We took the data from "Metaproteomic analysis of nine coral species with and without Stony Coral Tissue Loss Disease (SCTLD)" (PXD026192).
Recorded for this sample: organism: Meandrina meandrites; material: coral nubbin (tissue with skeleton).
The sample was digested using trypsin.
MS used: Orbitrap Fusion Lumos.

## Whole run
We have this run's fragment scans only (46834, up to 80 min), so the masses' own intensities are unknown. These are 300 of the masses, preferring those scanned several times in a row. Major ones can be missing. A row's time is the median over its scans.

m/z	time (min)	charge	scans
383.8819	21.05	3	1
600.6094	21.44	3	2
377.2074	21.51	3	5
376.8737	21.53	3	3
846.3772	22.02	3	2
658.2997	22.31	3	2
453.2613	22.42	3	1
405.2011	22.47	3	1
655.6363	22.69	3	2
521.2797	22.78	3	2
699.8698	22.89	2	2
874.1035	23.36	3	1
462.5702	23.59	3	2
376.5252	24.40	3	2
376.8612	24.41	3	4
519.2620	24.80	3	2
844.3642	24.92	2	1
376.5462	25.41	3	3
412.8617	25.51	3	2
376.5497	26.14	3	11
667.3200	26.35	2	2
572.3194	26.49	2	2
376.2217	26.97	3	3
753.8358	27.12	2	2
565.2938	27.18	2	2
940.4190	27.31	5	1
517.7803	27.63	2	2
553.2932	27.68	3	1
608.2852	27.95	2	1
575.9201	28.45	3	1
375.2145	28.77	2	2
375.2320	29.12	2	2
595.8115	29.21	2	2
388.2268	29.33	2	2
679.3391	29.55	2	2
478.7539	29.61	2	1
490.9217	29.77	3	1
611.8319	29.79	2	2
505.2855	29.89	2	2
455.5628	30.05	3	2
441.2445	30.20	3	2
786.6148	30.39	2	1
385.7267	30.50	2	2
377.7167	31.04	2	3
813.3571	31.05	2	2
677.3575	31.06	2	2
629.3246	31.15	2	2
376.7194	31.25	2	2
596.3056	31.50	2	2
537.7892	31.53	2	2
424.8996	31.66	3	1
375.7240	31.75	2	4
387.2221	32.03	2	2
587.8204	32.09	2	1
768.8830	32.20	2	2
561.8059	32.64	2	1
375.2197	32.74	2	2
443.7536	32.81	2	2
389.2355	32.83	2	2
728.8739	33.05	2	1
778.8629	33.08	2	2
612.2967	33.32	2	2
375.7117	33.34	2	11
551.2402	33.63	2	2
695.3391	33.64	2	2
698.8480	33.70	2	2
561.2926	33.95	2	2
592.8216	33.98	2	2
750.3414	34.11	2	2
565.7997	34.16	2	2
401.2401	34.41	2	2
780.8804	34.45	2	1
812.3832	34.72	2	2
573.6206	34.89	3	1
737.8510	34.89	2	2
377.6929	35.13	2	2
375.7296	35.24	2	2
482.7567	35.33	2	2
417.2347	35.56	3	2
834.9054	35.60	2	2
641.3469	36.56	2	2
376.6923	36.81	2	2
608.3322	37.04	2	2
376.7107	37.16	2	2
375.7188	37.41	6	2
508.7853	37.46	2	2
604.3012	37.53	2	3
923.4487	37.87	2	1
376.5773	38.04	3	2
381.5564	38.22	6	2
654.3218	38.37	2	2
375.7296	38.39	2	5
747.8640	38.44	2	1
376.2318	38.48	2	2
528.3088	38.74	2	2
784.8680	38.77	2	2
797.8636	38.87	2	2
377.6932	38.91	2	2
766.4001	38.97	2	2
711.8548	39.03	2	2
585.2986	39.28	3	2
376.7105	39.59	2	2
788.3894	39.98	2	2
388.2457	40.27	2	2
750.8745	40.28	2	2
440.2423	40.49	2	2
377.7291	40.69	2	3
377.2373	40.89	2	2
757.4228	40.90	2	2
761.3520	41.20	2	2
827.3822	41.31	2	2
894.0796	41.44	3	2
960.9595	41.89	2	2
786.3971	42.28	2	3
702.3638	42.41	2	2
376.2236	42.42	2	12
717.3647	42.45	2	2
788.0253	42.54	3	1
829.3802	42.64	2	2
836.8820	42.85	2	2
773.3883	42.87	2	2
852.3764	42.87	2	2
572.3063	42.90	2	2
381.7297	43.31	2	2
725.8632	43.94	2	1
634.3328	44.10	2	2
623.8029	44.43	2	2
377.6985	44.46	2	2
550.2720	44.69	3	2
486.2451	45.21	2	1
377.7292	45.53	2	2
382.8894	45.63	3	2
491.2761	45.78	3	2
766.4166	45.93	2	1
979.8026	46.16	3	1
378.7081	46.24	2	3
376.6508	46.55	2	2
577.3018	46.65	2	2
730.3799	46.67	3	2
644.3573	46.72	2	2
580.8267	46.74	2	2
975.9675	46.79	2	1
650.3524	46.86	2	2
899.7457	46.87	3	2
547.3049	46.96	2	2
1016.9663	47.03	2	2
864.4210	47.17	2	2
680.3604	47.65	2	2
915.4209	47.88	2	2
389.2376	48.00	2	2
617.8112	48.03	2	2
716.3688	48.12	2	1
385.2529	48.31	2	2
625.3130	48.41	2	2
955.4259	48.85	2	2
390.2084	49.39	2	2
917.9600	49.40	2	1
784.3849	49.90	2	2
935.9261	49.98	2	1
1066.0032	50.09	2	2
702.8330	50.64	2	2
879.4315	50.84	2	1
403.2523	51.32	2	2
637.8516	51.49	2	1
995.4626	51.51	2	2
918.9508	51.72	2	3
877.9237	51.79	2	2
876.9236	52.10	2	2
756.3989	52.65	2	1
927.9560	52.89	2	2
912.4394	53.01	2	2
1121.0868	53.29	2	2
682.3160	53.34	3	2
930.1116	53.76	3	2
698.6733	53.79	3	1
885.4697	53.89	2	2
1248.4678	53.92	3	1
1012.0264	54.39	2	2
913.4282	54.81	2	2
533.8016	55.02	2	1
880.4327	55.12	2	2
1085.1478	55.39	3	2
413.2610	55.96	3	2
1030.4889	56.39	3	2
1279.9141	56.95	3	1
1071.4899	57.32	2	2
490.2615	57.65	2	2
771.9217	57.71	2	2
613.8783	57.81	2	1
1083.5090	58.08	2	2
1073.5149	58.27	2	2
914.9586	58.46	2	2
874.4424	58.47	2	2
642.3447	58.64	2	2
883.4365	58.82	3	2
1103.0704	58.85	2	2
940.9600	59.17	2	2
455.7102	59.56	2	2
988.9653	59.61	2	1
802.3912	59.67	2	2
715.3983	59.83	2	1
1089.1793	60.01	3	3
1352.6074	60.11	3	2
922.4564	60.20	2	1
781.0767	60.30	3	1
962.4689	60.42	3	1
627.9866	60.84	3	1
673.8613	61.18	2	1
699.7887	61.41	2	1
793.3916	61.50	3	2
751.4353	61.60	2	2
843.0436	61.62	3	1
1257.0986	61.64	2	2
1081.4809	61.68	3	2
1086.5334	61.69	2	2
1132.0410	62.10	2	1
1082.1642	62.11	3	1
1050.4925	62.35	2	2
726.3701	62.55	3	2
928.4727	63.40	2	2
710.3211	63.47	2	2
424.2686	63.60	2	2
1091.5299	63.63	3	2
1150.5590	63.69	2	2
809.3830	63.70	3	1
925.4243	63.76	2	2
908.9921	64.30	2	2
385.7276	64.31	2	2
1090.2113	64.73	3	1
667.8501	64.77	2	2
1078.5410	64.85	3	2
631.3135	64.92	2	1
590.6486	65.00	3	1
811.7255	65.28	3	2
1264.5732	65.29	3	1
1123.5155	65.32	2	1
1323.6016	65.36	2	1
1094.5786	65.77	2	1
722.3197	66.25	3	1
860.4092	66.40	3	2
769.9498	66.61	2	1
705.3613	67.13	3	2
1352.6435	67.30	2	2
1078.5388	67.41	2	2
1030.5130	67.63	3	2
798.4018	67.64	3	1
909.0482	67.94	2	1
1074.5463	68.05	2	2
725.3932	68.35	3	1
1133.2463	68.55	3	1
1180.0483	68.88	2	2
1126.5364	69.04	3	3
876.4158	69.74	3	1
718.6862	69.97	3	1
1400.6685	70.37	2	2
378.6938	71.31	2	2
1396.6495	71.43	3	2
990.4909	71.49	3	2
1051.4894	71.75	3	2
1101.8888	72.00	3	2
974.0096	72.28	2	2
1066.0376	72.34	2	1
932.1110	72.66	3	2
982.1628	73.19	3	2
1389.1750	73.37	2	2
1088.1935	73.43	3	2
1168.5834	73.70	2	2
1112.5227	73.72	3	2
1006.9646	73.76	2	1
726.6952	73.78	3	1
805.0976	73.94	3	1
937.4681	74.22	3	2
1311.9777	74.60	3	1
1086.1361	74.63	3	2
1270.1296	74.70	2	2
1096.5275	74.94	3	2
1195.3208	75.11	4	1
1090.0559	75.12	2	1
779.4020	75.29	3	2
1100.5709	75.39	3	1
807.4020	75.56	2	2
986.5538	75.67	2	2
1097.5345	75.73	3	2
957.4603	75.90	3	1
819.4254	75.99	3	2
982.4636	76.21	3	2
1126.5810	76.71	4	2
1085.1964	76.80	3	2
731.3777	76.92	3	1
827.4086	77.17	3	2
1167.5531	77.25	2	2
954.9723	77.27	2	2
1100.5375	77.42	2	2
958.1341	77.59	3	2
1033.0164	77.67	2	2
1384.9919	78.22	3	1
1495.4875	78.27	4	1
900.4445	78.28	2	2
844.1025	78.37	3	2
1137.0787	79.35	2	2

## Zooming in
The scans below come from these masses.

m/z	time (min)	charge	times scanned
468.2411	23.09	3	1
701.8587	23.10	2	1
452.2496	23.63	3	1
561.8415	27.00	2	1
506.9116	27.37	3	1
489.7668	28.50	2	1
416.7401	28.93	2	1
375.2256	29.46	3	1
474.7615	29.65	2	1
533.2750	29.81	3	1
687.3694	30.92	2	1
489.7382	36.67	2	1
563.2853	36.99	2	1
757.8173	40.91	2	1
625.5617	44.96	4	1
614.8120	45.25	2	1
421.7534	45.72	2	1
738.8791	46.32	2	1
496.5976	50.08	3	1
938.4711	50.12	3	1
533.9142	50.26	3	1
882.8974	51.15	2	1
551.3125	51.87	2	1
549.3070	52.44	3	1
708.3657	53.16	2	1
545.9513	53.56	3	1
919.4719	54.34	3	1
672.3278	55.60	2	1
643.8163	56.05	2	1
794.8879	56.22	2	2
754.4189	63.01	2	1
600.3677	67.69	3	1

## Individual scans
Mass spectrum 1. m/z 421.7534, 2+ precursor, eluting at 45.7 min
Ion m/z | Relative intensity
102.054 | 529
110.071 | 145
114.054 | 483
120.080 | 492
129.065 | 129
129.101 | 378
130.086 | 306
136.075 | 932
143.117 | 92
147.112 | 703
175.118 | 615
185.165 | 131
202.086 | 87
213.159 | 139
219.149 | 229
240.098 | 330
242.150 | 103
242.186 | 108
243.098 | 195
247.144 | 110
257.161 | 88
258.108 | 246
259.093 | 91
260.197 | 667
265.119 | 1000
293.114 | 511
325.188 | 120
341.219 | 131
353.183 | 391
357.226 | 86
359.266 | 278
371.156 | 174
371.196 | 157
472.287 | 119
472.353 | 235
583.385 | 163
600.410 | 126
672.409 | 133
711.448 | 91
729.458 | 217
Possible peptides:
1. [Acetyl]-AEQLVLK	99%
Annotation: 147.112 (y1) | 260.197 (y2) | 359.266 (y3) | 472.353 (y4) | 600.410 (y5) | 729.458 (y6) | 114.054 (b1) | 243.098 (b2) | 371.156 (b3) | 129.101 (y1-H2O) | 130.086 (y1-NH3) | 242.186 (y2-H2O) | 583.385 (y5-NH3) | 711.448 (y6-H2O) | 341.219 (int(QLV)) | 102.054 (imm(E))

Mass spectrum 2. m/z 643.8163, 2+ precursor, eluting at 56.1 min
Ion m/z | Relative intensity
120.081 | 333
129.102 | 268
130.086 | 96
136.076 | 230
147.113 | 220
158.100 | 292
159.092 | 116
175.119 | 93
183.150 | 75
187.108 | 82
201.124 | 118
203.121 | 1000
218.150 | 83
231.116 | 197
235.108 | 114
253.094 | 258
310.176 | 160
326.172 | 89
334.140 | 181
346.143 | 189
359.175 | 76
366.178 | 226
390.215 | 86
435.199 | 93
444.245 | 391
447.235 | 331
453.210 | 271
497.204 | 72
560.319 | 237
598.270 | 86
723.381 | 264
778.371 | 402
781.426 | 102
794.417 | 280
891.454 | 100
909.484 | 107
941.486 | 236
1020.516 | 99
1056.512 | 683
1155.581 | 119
Possible peptides:
1. MVDFAYIGGWK	99%
Annotation: 147.113 (y1) | 390.215 (y3) | 447.235 (y4) | 560.319 (y5) | 723.381 (y6) | 794.417 (y7) | 941.486 (y8) | 1056.512 (y9) | 1155.581 (y10) | 231.116 (b2) | 346.143 (b3) | 129.102 (y1-H2O) | 130.086 (y1-NH3) | 203.121 (a2) | 235.108 (int(AY)) | 334.140 (int(DFA)) | 497.204 (int(DFAY)) | 120.081 (imm(F)) | 136.076 (imm(Y)) | 159.092 (imm(W))

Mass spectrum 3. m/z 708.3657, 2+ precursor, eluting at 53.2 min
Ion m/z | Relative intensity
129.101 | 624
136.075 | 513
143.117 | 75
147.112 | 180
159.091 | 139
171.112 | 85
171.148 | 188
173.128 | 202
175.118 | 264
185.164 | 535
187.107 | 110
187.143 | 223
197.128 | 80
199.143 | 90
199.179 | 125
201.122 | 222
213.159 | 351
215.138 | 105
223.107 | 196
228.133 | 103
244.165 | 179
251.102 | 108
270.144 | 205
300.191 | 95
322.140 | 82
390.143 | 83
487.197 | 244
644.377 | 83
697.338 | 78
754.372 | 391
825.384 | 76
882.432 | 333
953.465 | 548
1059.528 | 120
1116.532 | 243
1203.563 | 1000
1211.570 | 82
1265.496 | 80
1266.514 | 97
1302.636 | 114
Possible peptides:
1. IVSYAQGFMLMR	99%
Annotation: 175.118 (y1) | 754.372 (y6) | 882.432 (y7) | 953.465 (y8) | 1116.532 (y9) | 1203.563 (y10) | 1302.636 (y11) | 213.159 (b2) | 300.191 (b3) | 185.164 (a2) | 187.107 (int(VS)) | 223.107 (int(SY-CO)) | 251.102 (int(SY)) | 322.140 (int(SYA)) | 136.075 (imm(Y))

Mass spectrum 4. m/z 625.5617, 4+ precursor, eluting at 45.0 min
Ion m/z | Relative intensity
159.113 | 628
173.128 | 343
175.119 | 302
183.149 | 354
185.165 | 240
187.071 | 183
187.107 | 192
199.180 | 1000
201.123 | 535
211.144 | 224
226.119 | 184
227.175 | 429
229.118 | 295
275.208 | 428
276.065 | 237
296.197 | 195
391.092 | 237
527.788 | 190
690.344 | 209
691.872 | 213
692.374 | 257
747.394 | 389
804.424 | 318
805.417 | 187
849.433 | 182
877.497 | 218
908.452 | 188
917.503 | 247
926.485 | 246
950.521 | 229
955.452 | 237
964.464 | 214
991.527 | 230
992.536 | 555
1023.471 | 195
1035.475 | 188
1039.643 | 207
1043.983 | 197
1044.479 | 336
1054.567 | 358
Possible peptides:
1. IISVC[Carbamidomethyl]DDGEQNTIHLWEVN[Deamidated]KK	85%
2. something unlisted	15%
Annotation: 275.208 (y2) | 804.424 (y6) | 917.503 (y7) | 1054.567 (y8) | 527.788 (y8 2+) | 691.872 (y11 2+) | 1043.983 (y17 2+) | 227.175 (b2) | 187.107 (y3-NH3 2+) | 747.394 (y12-NH3 2+) | 955.452 (y16-NH3 2+) | 1035.475 (y17-NH3 2+) | 296.197 (b3-H2O) | 199.180 (a2) | 391.092 (int(C[Carbamidomethyl]DD)) | 692.374 (y11 2+ M+1) | 1044.479 (y17 2+ M+1)

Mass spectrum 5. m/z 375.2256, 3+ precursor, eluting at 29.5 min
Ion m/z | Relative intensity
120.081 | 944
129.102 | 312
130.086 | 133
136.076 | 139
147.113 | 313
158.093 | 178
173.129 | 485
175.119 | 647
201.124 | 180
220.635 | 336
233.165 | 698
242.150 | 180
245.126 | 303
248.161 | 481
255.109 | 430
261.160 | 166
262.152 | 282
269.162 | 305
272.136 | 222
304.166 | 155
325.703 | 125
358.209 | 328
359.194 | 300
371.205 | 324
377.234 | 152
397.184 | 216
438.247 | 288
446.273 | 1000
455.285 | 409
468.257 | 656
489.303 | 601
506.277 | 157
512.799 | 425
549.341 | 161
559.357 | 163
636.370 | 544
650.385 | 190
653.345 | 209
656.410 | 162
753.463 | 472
Possible peptides:
1. VN[Deamidated]RPPIALSR	99%
Annotation: 175.119 (y1) | 262.152 (y2) | 446.273 (y4) | 559.357 (y5) | 656.410 (y6) | 753.463 (y7) | 377.234 (y7 2+) | 455.285 (y8 2+) | 512.799 (y9 2+) | 371.205 (b3) | 468.257 (b4) | 158.093 (y1-NH3) | 245.126 (y2-NH3) | 358.209 (y3-NH3)

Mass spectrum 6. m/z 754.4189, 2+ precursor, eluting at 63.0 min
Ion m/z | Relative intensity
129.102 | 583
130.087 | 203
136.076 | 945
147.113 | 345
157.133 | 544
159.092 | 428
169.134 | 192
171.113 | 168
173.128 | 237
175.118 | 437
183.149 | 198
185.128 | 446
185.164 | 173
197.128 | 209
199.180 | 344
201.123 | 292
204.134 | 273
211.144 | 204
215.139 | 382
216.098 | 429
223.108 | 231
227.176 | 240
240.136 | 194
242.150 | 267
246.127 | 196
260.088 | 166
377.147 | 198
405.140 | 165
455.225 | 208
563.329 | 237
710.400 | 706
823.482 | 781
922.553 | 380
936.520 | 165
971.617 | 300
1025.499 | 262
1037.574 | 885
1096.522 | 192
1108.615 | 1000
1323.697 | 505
Possible peptides:
1. ALSQADVIFLFGAR	99%
Annotation: 175.118 (y1) | 563.329 (y5) | 710.400 (y6) | 823.482 (y7) | 922.553 (y8) | 1037.574 (y9) | 1108.615 (y10) | 1323.697 (y12) | 185.128 (b2) | 157.133 (a2) | 173.128 (int(LS-CO)) | 201.123 (int(LS)) | 216.098 (int(SQ))

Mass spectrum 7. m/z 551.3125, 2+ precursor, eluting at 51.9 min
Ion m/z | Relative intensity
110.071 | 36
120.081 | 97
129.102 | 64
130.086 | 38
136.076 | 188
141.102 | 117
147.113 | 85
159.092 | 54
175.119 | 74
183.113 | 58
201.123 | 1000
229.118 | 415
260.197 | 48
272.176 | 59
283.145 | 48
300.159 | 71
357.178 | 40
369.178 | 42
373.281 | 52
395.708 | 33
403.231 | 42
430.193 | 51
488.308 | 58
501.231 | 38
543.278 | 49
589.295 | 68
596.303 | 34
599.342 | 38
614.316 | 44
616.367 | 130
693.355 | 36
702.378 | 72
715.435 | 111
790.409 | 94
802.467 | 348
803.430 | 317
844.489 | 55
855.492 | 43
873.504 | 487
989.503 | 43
Possible peptides:
1. DLASVENLLK	98%
Annotation: 147.113 (y1) | 260.197 (y2) | 373.281 (y3) | 616.367 (y5) | 715.435 (y6) | 802.467 (y7) | 873.504 (y8) | 229.118 (b2) | 300.159 (b3) | 129.102 (y1-H2O) | 130.086 (y1-NH3) | 599.342 (y5-NH3) | 855.492 (y8-H2O) | 369.178 (b4-H2O) | 201.123 (a2) | 357.178 (int(ENL)) | 430.193 (int(SVEN))

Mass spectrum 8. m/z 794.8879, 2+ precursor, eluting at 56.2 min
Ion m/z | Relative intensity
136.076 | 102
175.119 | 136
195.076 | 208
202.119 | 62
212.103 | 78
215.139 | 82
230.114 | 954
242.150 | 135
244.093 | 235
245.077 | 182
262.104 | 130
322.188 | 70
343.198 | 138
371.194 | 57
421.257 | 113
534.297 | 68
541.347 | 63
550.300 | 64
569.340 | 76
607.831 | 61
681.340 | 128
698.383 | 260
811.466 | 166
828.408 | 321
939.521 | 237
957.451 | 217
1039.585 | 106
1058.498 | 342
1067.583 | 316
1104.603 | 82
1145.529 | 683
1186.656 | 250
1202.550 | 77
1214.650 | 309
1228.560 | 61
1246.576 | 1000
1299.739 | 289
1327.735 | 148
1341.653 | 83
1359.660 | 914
Possible peptides:
1. TQLTSTEFMEVFR	99%
Annotation: 175.119 (y1) | 322.188 (y2) | 421.257 (y3) | 550.300 (y4) | 681.340 (y5) | 828.408 (y6) | 957.451 (y7) | 1058.498 (y8) | 1145.529 (y9) | 1246.576 (y10) | 1359.660 (y11) | 230.114 (b2) | 343.198 (b3) | 1228.560 (y10-H2O) | 1341.653 (y11-H2O) | 212.103 (b2-H2O) | 202.119 (a2) | 215.139 (int(LT)) | 242.150 (int(QL))

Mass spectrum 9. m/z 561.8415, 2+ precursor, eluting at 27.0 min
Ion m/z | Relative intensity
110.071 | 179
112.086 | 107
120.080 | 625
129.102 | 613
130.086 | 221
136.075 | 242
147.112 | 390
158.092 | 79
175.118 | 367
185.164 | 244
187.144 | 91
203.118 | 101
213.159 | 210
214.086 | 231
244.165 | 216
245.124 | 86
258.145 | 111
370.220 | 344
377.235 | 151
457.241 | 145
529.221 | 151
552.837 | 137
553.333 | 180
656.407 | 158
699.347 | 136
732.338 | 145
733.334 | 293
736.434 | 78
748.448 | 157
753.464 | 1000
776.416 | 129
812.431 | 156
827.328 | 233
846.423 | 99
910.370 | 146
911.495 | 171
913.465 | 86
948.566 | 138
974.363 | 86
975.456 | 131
Against scan 5, the neutral mass is about 0.99 Da lighter. Shared peaks include that scan's y1, y6, y7 and y7 2+. Moved by the same mass: scan 5's b3 to 370.220.
Possible peptides:
1. VNRPPIALSR	90%
Annotation: 175.118 (y1) | 656.407 (y6) | 753.464 (y7) | 377.235 (y7 2+) | 370.220 (b3) | 748.448 (b7) | 948.566 (b9) | 158.092 (y1-NH3) | 245.124 (y2-NH3) | 736.434 (y7-NH3) | 552.837 (p-H2O 2+) | 553.333 (p-NH3 2+) | 112.086 (imm(R-NH3))

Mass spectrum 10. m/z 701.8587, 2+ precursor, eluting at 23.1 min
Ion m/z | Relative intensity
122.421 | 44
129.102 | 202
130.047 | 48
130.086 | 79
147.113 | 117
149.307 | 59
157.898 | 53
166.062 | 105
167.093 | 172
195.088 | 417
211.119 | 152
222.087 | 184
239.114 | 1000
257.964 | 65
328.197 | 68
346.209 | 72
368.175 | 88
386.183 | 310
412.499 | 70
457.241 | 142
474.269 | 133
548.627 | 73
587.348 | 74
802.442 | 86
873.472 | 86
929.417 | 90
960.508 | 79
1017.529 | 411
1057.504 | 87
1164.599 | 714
Possible peptides:
1. THFGSANTLQQAK	99%
Annotation: 147.113 (y1) | 346.209 (y3) | 474.269 (y4) | 587.348 (y5) | 802.442 (y7) | 873.472 (y8) | 960.508 (y9) | 1017.529 (y10) | 1164.599 (y11) | 239.114 (b2) | 386.183 (b3) | 1057.504 (b10) | 129.102 (y1-H2O) | 130.086 (y1-NH3) | 328.197 (y3-H2O) | 457.241 (y4-NH3) | 368.175 (b3-H2O) | 211.119 (a2)

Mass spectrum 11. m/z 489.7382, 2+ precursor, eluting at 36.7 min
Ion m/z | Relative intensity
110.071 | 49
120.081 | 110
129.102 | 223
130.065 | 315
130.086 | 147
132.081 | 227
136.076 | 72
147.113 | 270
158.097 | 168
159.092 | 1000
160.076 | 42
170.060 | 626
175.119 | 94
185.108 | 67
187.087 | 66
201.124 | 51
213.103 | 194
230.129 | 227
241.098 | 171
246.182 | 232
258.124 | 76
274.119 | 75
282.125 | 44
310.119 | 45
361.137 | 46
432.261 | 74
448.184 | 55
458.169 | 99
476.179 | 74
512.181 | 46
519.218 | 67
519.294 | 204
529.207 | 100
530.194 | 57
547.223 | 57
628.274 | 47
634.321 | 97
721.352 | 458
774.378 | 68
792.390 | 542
Possible peptides:
1. WASDSWVK	99%
Annotation: 147.113 (y1) | 246.182 (y2) | 432.261 (y3) | 519.294 (y4) | 634.321 (y5) | 721.352 (y6) | 792.390 (y7) | 258.124 (b2) | 129.102 (y1-H2O) | 130.086 (y1-NH3) | 774.378 (y7-H2O) | 529.207 (b5-H2O) | 230.129 (a2) | 274.119 (int(SW)) | 361.137 (int(ASDS)) | 476.179 (int(SDSW)) | 159.092 (imm(W))

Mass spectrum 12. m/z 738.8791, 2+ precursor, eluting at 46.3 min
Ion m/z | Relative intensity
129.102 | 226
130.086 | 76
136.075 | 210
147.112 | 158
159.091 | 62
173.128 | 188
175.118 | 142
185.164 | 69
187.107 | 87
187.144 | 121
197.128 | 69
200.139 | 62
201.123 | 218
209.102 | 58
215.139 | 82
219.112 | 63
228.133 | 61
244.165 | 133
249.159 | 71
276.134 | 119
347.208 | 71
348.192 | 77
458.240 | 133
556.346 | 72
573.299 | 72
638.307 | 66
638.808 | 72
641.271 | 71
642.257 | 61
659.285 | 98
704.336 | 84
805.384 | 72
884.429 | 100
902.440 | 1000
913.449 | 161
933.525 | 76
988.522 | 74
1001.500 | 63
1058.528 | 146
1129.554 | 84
Possible peptides:
1. SLFAGVPTMGGNTPK	99%
Annotation: 147.112 (y1) | 244.165 (y2) | 573.299 (y6) | 704.336 (y7) | 805.384 (y8) | 902.440 (y9) | 1001.500 (y10) | 1058.528 (y11) | 1129.554 (y12) | 201.123 (b2) | 348.192 (b3) | 129.102 (y1-H2O) | 130.086 (y1-NH3) | 884.429 (y9-H2O) | 458.240 (b5-H2O) | 173.128 (a2) | 197.128 (int(VP)) | 219.112 (int(FA)) | 228.133 (int(AGV)) | 276.134 (int(FAG))

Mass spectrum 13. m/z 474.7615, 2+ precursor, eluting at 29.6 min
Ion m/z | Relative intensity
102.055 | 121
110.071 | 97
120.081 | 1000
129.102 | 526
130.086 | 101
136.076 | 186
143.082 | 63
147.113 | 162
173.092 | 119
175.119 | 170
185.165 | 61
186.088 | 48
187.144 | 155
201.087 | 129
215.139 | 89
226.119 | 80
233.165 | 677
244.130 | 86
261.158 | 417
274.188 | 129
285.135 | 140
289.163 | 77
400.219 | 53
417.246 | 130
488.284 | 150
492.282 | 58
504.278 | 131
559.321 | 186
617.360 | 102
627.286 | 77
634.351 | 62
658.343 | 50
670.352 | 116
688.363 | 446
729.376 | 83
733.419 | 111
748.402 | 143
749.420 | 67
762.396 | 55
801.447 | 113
Possible peptides:
1. FLEAAGVNK	99%
Annotation: 147.113 (y1) | 417.246 (y4) | 488.284 (y5) | 559.321 (y6) | 801.447 (y8) | 261.158 (b2) | 688.363 (b7) | 129.102 (y1-H2O) | 130.086 (y1-NH3) | 244.130 (y2-NH3) | 400.219 (y4-NH3) | 670.352 (b7-H2O) | 233.165 (a2) | 143.082 (int(AA)) | 173.092 (int(EA-CO)) | 201.087 (int(EA)) | 102.055 (imm(E)) | 120.081 (imm(F))

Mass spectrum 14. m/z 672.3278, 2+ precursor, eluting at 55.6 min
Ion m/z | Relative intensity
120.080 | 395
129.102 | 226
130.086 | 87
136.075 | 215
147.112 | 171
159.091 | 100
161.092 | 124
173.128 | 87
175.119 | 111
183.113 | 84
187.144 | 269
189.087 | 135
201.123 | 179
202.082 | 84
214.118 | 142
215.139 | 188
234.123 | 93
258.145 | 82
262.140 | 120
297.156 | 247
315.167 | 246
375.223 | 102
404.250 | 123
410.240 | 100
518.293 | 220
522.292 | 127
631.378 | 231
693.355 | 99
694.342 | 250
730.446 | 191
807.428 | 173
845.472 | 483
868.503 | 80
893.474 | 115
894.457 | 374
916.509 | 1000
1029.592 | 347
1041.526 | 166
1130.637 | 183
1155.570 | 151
Possible peptides:
1. TSNFSLGN[Deamidated]FLDK	98%
Annotation: 147.112 (y1) | 262.140 (y2) | 375.223 (y3) | 522.292 (y4) | 694.342 (y6) | 807.428 (y7) | 894.457 (y8) | 1041.526 (y9) | 1155.570 (y10) | 189.087 (b2) | 129.102 (y1-H2O) | 130.086 (y1-NH3) | 161.092 (a2) | 258.145 (int(SLG)) | 120.080 (imm(F))

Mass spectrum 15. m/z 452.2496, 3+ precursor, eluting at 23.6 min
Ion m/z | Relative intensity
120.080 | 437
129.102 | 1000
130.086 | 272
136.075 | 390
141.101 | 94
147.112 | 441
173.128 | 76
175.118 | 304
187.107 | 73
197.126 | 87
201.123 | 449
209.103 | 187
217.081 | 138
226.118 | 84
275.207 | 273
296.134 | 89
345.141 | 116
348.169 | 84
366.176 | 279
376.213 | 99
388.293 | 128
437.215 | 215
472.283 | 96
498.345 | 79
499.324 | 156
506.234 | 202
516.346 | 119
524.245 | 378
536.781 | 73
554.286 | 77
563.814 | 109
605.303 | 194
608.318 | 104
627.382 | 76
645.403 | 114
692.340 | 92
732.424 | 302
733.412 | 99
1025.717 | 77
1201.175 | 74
Possible peptides:
1. DIHASVSEQIKK	99%
Annotation: 147.112 (y1) | 275.207 (y2) | 388.293 (y3) | 516.346 (y4) | 732.424 (y6) | 563.814 (y10 2+) | 376.213 (y10 3+) | 366.176 (b3) | 437.215 (b4) | 524.245 (b5) | 129.102 (y1-H2O) | 130.086 (y1-NH3) | 499.324 (y4-NH3) | 627.382 (y5-H2O) | 348.169 (b3-H2O) | 506.234 (b5-H2O) | 605.303 (b6-H2O) | 692.340 (b7-H2O) | 201.123 (a2) | 187.107 (int(SV)) | 209.103 (int(HA)) | 217.081 (int(SE)) | 296.134 (int(HAS)) | 345.141 (int(SEQ))

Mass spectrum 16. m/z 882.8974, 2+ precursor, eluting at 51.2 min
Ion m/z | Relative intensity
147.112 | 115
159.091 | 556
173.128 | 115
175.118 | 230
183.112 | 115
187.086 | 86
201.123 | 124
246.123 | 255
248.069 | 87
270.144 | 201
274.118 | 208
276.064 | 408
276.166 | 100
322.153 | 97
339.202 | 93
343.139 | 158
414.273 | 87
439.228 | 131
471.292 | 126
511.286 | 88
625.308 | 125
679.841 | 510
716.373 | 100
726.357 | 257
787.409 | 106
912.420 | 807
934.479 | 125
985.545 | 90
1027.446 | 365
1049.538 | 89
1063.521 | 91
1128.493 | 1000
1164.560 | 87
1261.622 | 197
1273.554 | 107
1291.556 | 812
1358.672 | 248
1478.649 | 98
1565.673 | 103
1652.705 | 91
Possible peptides:
1. ISSWYTDGETWYTR	99%
Annotation: 175.118 (y1) | 276.166 (y2) | 439.228 (y3) | 625.308 (y4) | 726.357 (y5) | 912.420 (y7) | 1027.446 (y8) | 1128.493 (y9) | 1291.556 (y10) | 201.123 (b2) | 1273.554 (y10-H2O) | 183.112 (b2-H2O) | 270.144 (b3-H2O) | 173.128 (a2) | 246.123 (int(SW-CO)) | 274.118 (int(SW)) | 159.091 (imm(W))

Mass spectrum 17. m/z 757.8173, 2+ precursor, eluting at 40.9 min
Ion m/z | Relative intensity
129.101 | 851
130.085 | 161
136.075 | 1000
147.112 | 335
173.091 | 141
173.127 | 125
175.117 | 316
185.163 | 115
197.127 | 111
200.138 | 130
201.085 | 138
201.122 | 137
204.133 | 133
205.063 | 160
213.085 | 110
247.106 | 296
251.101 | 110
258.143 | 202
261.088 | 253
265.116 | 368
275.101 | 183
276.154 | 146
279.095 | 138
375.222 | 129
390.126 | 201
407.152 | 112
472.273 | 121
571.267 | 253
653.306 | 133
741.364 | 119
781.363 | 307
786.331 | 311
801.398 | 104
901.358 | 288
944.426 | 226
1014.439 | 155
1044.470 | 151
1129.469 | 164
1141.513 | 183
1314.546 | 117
Possible peptides:
1. EYDYYGAYDVKE	90%
Annotation: 276.154 (y2) | 375.222 (y3) | 653.306 (y5) | 781.363 (y7) | 944.426 (y8) | 258.143 (y2-H2O) | 275.101 (b2-H2O) | 390.126 (b3-H2O) | 265.116 (a2) | 407.152 (int(GAYD)) | 136.075 (imm(Y))

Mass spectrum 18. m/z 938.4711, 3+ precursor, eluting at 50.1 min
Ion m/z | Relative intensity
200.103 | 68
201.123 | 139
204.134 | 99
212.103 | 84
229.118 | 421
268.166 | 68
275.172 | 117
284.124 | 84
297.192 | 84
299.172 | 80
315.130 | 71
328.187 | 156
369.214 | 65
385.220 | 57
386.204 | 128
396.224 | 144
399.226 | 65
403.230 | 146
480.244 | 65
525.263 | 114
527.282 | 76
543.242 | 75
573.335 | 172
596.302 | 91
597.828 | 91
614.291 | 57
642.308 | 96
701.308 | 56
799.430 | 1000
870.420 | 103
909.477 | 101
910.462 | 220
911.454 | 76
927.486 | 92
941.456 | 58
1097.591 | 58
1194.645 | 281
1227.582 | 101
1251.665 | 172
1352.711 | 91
Possible peptides: not identified

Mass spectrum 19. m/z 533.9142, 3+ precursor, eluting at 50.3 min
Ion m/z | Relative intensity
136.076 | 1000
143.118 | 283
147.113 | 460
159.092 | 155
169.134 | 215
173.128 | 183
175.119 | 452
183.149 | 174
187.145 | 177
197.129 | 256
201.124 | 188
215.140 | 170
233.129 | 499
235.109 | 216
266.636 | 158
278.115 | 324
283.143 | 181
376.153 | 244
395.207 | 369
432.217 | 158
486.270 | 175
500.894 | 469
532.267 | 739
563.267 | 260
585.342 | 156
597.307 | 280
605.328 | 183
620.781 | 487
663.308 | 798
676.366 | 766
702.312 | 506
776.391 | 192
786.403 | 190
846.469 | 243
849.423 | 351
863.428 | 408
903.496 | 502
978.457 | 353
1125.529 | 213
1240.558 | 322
Possible peptides:
1. VPYDFDSIMHYGR	99%
Annotation: 175.119 (y1) | 395.207 (y3) | 532.267 (y4) | 266.636 (y4 2+) | 663.308 (y5) | 776.391 (y6) | 863.428 (y7) | 432.217 (y7 2+) | 978.457 (y8) | 1125.529 (y9) | 563.267 (y9 2+) | 1240.558 (y10) | 620.781 (y10 2+) | 702.312 (y11 2+) | 500.894 (y12 3+) | 197.129 (b2) | 169.134 (a2) | 173.128 (int(SI-CO)) | 201.124 (int(SI)) | 376.153 (int(PYD)) | 136.076 (imm(Y))

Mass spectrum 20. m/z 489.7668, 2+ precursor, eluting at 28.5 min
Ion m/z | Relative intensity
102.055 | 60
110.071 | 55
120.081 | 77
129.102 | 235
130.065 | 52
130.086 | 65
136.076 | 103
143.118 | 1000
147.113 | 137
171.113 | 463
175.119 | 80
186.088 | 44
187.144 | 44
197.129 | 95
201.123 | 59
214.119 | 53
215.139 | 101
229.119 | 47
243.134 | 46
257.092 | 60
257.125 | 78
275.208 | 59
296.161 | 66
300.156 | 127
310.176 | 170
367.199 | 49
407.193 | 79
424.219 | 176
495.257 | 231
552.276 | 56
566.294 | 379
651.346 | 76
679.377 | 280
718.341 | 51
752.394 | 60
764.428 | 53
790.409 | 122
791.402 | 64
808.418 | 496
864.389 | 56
Possible peptides:
1. AVELAANYK	99%
Annotation: 147.113 (y1) | 310.176 (y2) | 424.219 (y3) | 495.257 (y4) | 566.294 (y5) | 679.377 (y6) | 808.418 (y7) | 171.113 (b2) | 300.156 (b3) | 129.102 (y1-H2O) | 130.086 (y1-NH3) | 407.193 (y3-NH3) | 790.409 (y7-H2O) | 651.346 (b7-H2O) | 143.118 (a2) | 186.088 (int(AN)) | 201.123 (int(VE-CO)) | 215.139 (int(EL-CO)) | 229.119 (int(VE)) | 243.134 (int(EL)) | 257.125 (int(AAN)) | 102.055 (imm(E)) | 136.076 (imm(Y))

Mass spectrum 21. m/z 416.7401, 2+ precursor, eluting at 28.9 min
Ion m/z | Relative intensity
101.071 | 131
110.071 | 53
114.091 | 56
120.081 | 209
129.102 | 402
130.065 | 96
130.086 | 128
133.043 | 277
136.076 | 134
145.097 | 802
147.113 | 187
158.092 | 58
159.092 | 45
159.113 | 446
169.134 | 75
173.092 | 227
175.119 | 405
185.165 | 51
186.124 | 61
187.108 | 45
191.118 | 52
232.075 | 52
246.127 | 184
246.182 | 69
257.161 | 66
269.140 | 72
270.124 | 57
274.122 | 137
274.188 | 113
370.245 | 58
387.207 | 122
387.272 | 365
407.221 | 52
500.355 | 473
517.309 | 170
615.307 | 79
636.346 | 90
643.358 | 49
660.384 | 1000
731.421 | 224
Possible peptides:
1. TAC[Carbamidomethyl]LLVR	99%
Annotation: 175.119 (y1) | 274.188 (y2) | 387.272 (y3) | 500.355 (y4) | 660.384 (y5) | 731.421 (y6) | 173.092 (b2) | 158.092 (y1-NH3) | 257.161 (y2-NH3) | 370.245 (y3-NH3) | 643.358 (y5-NH3) | 145.097 (a2) | 232.075 (int(AC[Carbamidomethyl])) | 246.127 (int(C[Carbamidomethyl]L-CO)) | 274.122 (int(C[Carbamidomethyl]L)) | 387.207 (int(C[Carbamidomethyl]LL)) | 133.043 (imm(C(cam)))

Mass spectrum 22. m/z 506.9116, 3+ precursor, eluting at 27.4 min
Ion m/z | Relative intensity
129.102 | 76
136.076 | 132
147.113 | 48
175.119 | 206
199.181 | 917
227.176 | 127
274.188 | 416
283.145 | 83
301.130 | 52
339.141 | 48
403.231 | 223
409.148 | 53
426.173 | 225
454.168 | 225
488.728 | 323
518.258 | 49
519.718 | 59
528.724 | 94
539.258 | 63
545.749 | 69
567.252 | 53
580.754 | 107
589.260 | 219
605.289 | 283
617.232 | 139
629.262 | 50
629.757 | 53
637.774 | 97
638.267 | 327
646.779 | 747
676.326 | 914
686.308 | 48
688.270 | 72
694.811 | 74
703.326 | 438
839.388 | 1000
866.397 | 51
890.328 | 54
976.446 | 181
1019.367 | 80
Possible peptides: none found

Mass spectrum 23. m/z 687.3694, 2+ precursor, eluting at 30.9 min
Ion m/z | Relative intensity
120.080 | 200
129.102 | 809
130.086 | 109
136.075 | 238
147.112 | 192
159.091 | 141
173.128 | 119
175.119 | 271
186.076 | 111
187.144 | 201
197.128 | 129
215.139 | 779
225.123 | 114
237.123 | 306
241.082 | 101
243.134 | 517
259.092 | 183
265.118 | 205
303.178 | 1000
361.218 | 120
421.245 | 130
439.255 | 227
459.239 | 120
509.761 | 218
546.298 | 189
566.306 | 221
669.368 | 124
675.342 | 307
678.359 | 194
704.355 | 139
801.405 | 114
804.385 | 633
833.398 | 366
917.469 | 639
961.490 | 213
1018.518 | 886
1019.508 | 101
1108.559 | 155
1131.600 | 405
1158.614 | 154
Possible peptides:
1. ELLTLEEKDQR	99%
Annotation: 175.119 (y1) | 303.178 (y2) | 546.298 (y4) | 675.342 (y5) | 804.385 (y6) | 917.469 (y7) | 459.239 (y7 2+) | 1018.518 (y8) | 509.761 (y8 2+) | 1131.600 (y9) | 566.306 (y9 2+) | 243.134 (b2) | 225.123 (b2-H2O) | 439.255 (b4-H2O) | 215.139 (a2) | 678.359 (p-H2O 2+) | 241.082 (int(EE-H2O)) | 259.092 (int(EE))

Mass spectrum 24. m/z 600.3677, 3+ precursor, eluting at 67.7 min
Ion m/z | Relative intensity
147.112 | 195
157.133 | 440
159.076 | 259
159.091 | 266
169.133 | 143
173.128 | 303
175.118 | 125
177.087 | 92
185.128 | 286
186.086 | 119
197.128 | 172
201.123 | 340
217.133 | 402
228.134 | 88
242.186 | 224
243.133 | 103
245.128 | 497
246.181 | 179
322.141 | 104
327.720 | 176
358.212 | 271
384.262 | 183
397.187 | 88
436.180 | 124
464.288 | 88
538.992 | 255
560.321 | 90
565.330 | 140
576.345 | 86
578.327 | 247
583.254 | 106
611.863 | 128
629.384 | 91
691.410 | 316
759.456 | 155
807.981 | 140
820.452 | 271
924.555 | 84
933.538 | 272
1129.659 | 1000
Possible peptides:
1. IAPFLKPVLELNAFVK	99%
Annotation: 147.112 (y1) | 246.181 (y2) | 197.128 (y3 2+) | 464.288 (y4) | 578.327 (y5) | 691.410 (y6) | 820.452 (y7) | 933.538 (y8) | 1129.659 (y10) | 565.330 (y10 2+) | 629.384 (y11 2+) | 759.456 (y13 2+) | 807.981 (y14 2+) | 538.992 (y14 3+) | 185.128 (b2) | 157.133 (a2) | 186.086 (int(NA)) | 217.133 (int(PF-CO)) | 228.134 (int(LN)) | 242.186 (int(LK)) | 243.133 (int(LE)) | 245.128 (int(PF)) | 358.212 (int(PFL))

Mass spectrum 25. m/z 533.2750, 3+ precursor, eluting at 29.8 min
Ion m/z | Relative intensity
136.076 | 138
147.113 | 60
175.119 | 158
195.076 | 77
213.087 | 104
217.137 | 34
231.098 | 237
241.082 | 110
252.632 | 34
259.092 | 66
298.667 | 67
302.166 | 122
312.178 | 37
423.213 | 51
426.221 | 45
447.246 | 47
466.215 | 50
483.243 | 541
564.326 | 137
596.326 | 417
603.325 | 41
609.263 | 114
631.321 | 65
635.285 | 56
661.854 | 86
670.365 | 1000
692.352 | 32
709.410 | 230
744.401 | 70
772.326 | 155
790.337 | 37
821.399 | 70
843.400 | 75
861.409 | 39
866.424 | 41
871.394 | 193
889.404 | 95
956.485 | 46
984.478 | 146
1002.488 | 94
Possible peptides:
1. EEPDRYVLIGNHR	50%
2. EEPDRYVIIGNHR	15%
3. EEPDRYVILGNHR	15%
4. EEPDRYVLLGNHR	15%
The sequence fits with Ile and with Leu.
Annotation (best match): 175.119 (y1) | 312.178 (y2) | 426.221 (y3) | 483.243 (y4) | 596.326 (y5) | 298.667 (y5 2+) | 709.410 (y6) | 564.326 (y9 2+) | 670.365 (y11 2+) | 447.246 (y11 3+) | 259.092 (b2) | 790.337 (b6) | 889.404 (b7) | 1002.488 (b8) | 466.215 (y4-NH3) | 661.854 (y11-NH3 2+) | 241.082 (b2-H2O) | 609.263 (b5-H2O) | 772.326 (b6-H2O) | 871.394 (b7-H2O) | 984.478 (b8-H2O) | 231.098 (a2) | 861.409 (a7) | 213.087 (int(PD)) | 631.321 (int(PDRYV)) | 744.401 (int(PDRYVL)) | 136.076 (imm(Y))

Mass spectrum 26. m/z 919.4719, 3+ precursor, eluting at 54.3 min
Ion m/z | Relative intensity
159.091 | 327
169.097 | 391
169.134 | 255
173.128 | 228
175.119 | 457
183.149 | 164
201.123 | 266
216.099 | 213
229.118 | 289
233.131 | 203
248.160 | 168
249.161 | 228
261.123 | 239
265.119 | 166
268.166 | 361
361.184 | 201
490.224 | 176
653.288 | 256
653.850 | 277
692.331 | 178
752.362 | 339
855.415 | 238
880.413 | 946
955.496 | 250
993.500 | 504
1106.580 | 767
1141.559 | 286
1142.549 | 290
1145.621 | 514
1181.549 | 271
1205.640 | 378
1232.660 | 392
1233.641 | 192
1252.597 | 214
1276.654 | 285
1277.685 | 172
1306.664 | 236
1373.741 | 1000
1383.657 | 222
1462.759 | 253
Possible peptides:
1. KSQVFTTYADNQPAVLIQVYEGER	99%
Annotation: 175.119 (y1) | 361.184 (y3) | 490.224 (y4) | 653.288 (y5) | 752.362 (y6) | 880.413 (y7) | 993.500 (y8) | 1106.580 (y9) | 1205.640 (y10) | 1373.741 (y12) | 955.496 (b8) | 1141.559 (b10) | 1383.657 (b12) | 692.331 (b12 2+) | 169.097 (int(PA)) | 216.099 (int(SQ)) | 265.119 (int(TY)) | 268.166 (int(PAV))

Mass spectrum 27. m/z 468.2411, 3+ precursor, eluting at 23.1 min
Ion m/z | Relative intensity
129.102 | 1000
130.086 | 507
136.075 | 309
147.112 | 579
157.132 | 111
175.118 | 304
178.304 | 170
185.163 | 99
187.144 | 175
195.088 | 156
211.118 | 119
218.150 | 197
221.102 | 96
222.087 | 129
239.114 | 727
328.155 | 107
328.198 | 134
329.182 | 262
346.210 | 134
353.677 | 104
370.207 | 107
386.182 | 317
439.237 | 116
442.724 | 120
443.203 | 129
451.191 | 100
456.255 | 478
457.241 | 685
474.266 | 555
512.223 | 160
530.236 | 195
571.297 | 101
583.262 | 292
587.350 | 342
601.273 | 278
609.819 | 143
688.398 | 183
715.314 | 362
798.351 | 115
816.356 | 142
Same neutral mass as scan 10, in a different charge state and at about the same time. Recurring here: that scan's b2, b3, y1, y3, y4 and y5.
Possible peptides:
1. THFGSANTLQQAK	99%
Annotation: 147.112 (y1) | 218.150 (y2) | 346.210 (y3) | 474.266 (y4) | 587.350 (y5) | 688.398 (y6) | 239.114 (b2) | 386.182 (b3) | 443.203 (b4) | 530.236 (b5) | 601.273 (b6) | 715.314 (b7) | 816.356 (b8) | 129.102 (y1-H2O) | 130.086 (y1-NH3) | 328.198 (y3-H2O) | 329.182 (y3-NH3) | 456.255 (y4-H2O) | 457.241 (y4-NH3) | 221.102 (b2-H2O) | 512.223 (b5-H2O) | 583.262 (b6-H2O) | 798.351 (b8-H2O) | 211.118 (a2) | 370.207 (int(LQQ))

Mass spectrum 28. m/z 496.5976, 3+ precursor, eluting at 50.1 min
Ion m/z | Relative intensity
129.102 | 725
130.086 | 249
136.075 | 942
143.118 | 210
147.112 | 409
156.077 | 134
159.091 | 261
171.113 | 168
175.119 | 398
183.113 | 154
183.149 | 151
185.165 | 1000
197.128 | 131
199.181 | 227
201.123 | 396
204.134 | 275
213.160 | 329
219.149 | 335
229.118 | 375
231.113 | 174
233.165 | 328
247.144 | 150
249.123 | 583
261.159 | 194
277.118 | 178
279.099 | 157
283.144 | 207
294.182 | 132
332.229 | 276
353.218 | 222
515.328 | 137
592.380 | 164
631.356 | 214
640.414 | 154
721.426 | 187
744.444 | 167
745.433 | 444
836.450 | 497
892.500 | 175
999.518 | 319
Possible peptides:
1. IVEFYDEFLKGK	99%
Annotation: 147.112 (y1) | 204.134 (y2) | 332.229 (y3) | 592.380 (y5) | 721.426 (y6) | 836.450 (y7) | 999.518 (y8) | 213.160 (b2) | 129.102 (y1-H2O) | 130.086 (y1-NH3) | 185.165 (a2) | 136.075 (imm(Y))

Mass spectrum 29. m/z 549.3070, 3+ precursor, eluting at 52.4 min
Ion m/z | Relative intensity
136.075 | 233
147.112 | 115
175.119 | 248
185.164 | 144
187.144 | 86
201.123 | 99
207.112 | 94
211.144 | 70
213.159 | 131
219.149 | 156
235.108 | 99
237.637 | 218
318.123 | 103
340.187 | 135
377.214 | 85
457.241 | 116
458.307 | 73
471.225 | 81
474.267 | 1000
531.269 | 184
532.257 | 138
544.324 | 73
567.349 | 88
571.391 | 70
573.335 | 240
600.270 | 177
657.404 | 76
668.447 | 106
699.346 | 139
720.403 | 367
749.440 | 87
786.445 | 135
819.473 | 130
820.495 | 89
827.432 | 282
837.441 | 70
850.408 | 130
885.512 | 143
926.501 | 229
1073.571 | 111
Possible peptides:
1. KVPELMEVFVPTTR	99%
Annotation: 175.119 (y1) | 377.214 (y3) | 474.267 (y4) | 237.637 (y4 2+) | 573.335 (y5) | 720.403 (y6) | 819.473 (y7) | 567.349 (b5) | 827.432 (b7) | 926.501 (b8) | 1073.571 (b9) | 457.241 (y4-NH3) | 211.144 (b2-NH3) | 340.187 (int(PEL)) | 471.225 (int(PELM)) | 600.270 (int(PELME))

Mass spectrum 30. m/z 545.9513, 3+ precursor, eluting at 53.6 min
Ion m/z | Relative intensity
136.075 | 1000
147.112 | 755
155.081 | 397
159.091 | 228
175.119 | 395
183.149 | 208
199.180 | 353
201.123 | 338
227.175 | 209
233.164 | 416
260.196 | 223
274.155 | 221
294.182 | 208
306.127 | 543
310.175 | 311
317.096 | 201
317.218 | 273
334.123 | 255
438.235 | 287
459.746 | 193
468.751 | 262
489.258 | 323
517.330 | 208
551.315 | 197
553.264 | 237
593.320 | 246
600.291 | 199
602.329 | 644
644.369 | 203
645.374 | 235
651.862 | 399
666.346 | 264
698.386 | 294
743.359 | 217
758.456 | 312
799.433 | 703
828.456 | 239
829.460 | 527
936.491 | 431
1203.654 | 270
Possible peptides:
1. IIEEDIENYASVIK	65%
2. something unlisted	35%
Annotation: 147.112 (y1) | 260.196 (y2) | 517.330 (y5) | 227.175 (b2) | 600.291 (b5) | 199.180 (a2) | 136.075 (imm(Y))

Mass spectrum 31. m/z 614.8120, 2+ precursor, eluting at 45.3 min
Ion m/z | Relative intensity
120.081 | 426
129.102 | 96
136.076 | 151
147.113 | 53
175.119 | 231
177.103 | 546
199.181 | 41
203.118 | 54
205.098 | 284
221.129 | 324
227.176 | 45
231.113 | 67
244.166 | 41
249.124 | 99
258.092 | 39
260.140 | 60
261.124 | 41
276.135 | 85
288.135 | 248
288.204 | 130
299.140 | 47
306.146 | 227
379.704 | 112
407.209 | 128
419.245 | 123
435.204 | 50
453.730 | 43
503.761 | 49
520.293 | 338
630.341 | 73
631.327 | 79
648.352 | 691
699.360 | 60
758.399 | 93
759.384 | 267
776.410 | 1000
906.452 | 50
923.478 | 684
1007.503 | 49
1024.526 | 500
Possible peptides:
1. GFTFQQTMIR	99%
Annotation: 175.119 (y1) | 288.204 (y2) | 419.245 (y3) | 520.293 (y4) | 648.352 (y5) | 776.410 (y6) | 923.478 (y7) | 1024.526 (y8) | 205.098 (b2) | 306.146 (b3) | 630.341 (y5-H2O) | 631.327 (y5-NH3) | 758.399 (y6-H2O) | 759.384 (y6-NH3) | 379.704 (y6-H2O 2+) | 906.452 (y7-NH3) | 453.730 (y7-NH3 2+) | 1007.503 (y8-NH3) | 503.761 (y8-H2O 2+) | 288.135 (b3-H2O) | 435.204 (b4-H2O) | 177.103 (a2) | 221.129 (int(FT-CO)) | 231.113 (int(FT-H2O)) | 249.124 (int(FT)) | 276.135 (int(FQ)) | 120.081 (imm(F))

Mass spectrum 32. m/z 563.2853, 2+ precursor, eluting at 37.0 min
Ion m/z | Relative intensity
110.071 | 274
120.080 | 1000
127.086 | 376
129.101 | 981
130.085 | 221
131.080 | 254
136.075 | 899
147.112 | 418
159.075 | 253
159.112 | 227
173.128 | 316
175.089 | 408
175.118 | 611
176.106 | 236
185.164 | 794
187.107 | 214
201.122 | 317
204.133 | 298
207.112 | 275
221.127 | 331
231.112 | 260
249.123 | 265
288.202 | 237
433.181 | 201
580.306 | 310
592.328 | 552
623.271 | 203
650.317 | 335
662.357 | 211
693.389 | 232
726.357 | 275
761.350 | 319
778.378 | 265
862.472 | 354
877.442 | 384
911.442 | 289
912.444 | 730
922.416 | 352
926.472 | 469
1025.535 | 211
Possible peptides:
1. FTVQTMDVGK	99%
Annotation: 147.112 (y1) | 204.133 (y2) | 650.317 (y6) | 778.378 (y7) | 877.442 (y8) | 249.123 (b2) | 129.101 (y1-H2O) | 130.085 (y1-NH3) | 187.107 (y2-NH3) | 761.350 (y7-NH3) | 231.112 (b2-H2O) | 221.127 (a2) | 120.080 (imm(F))

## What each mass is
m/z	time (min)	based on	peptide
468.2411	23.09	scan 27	THFGSANTLQQAK
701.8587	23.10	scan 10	THFGSANTLQQAK
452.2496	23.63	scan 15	DIHASVSEQIKK
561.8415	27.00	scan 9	VNRPPIALSR
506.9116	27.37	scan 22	not assigned
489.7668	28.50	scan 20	AVELAANYK
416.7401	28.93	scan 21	TAC[Carbamidomethyl]LLVR
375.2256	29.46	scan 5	VN[Deamidated]RPPIALSR
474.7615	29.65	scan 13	FLEAAGVNK
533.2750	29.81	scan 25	EEPDRYVLIGNHR (I or L uncertain)
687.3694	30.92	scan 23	ELLTLEEKDQR
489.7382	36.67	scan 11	WASDSWVK
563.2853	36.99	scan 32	FTVQTMDVGK
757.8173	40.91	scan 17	EYDYYGAYDVKE
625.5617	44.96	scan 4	IISVC[Carbamidomethyl]DDGEQNTIHLWEVN[Deamidated]KK
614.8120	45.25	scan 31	GFTFQQTMIR
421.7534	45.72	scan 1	[Acetyl]-AEQLVLK
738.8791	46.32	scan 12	SLFAGVPTMGGNTPK
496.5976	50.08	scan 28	IVEFYDEFLKGK
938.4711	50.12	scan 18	not assigned
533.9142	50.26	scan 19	VPYDFDSIMHYGR
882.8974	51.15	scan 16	ISSWYTDGETWYTR
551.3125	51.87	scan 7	DLASVENLLK
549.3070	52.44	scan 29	KVPELMEVFVPTTR
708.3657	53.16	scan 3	IVSYAQGFMLMR
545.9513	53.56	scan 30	IIEEDIENYASVIK (uncertain)
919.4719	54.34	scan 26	KSQVFTTYADNQPAVLIQVYEGER
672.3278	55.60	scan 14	TSNFSLGN[Deamidated]FLDK
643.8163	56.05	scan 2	MVDFAYIGGWK
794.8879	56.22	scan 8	TQLTSTEFMEVFR
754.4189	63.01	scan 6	ALSQADVIFLFGAR
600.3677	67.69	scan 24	IAPFLKPVLELNAFVK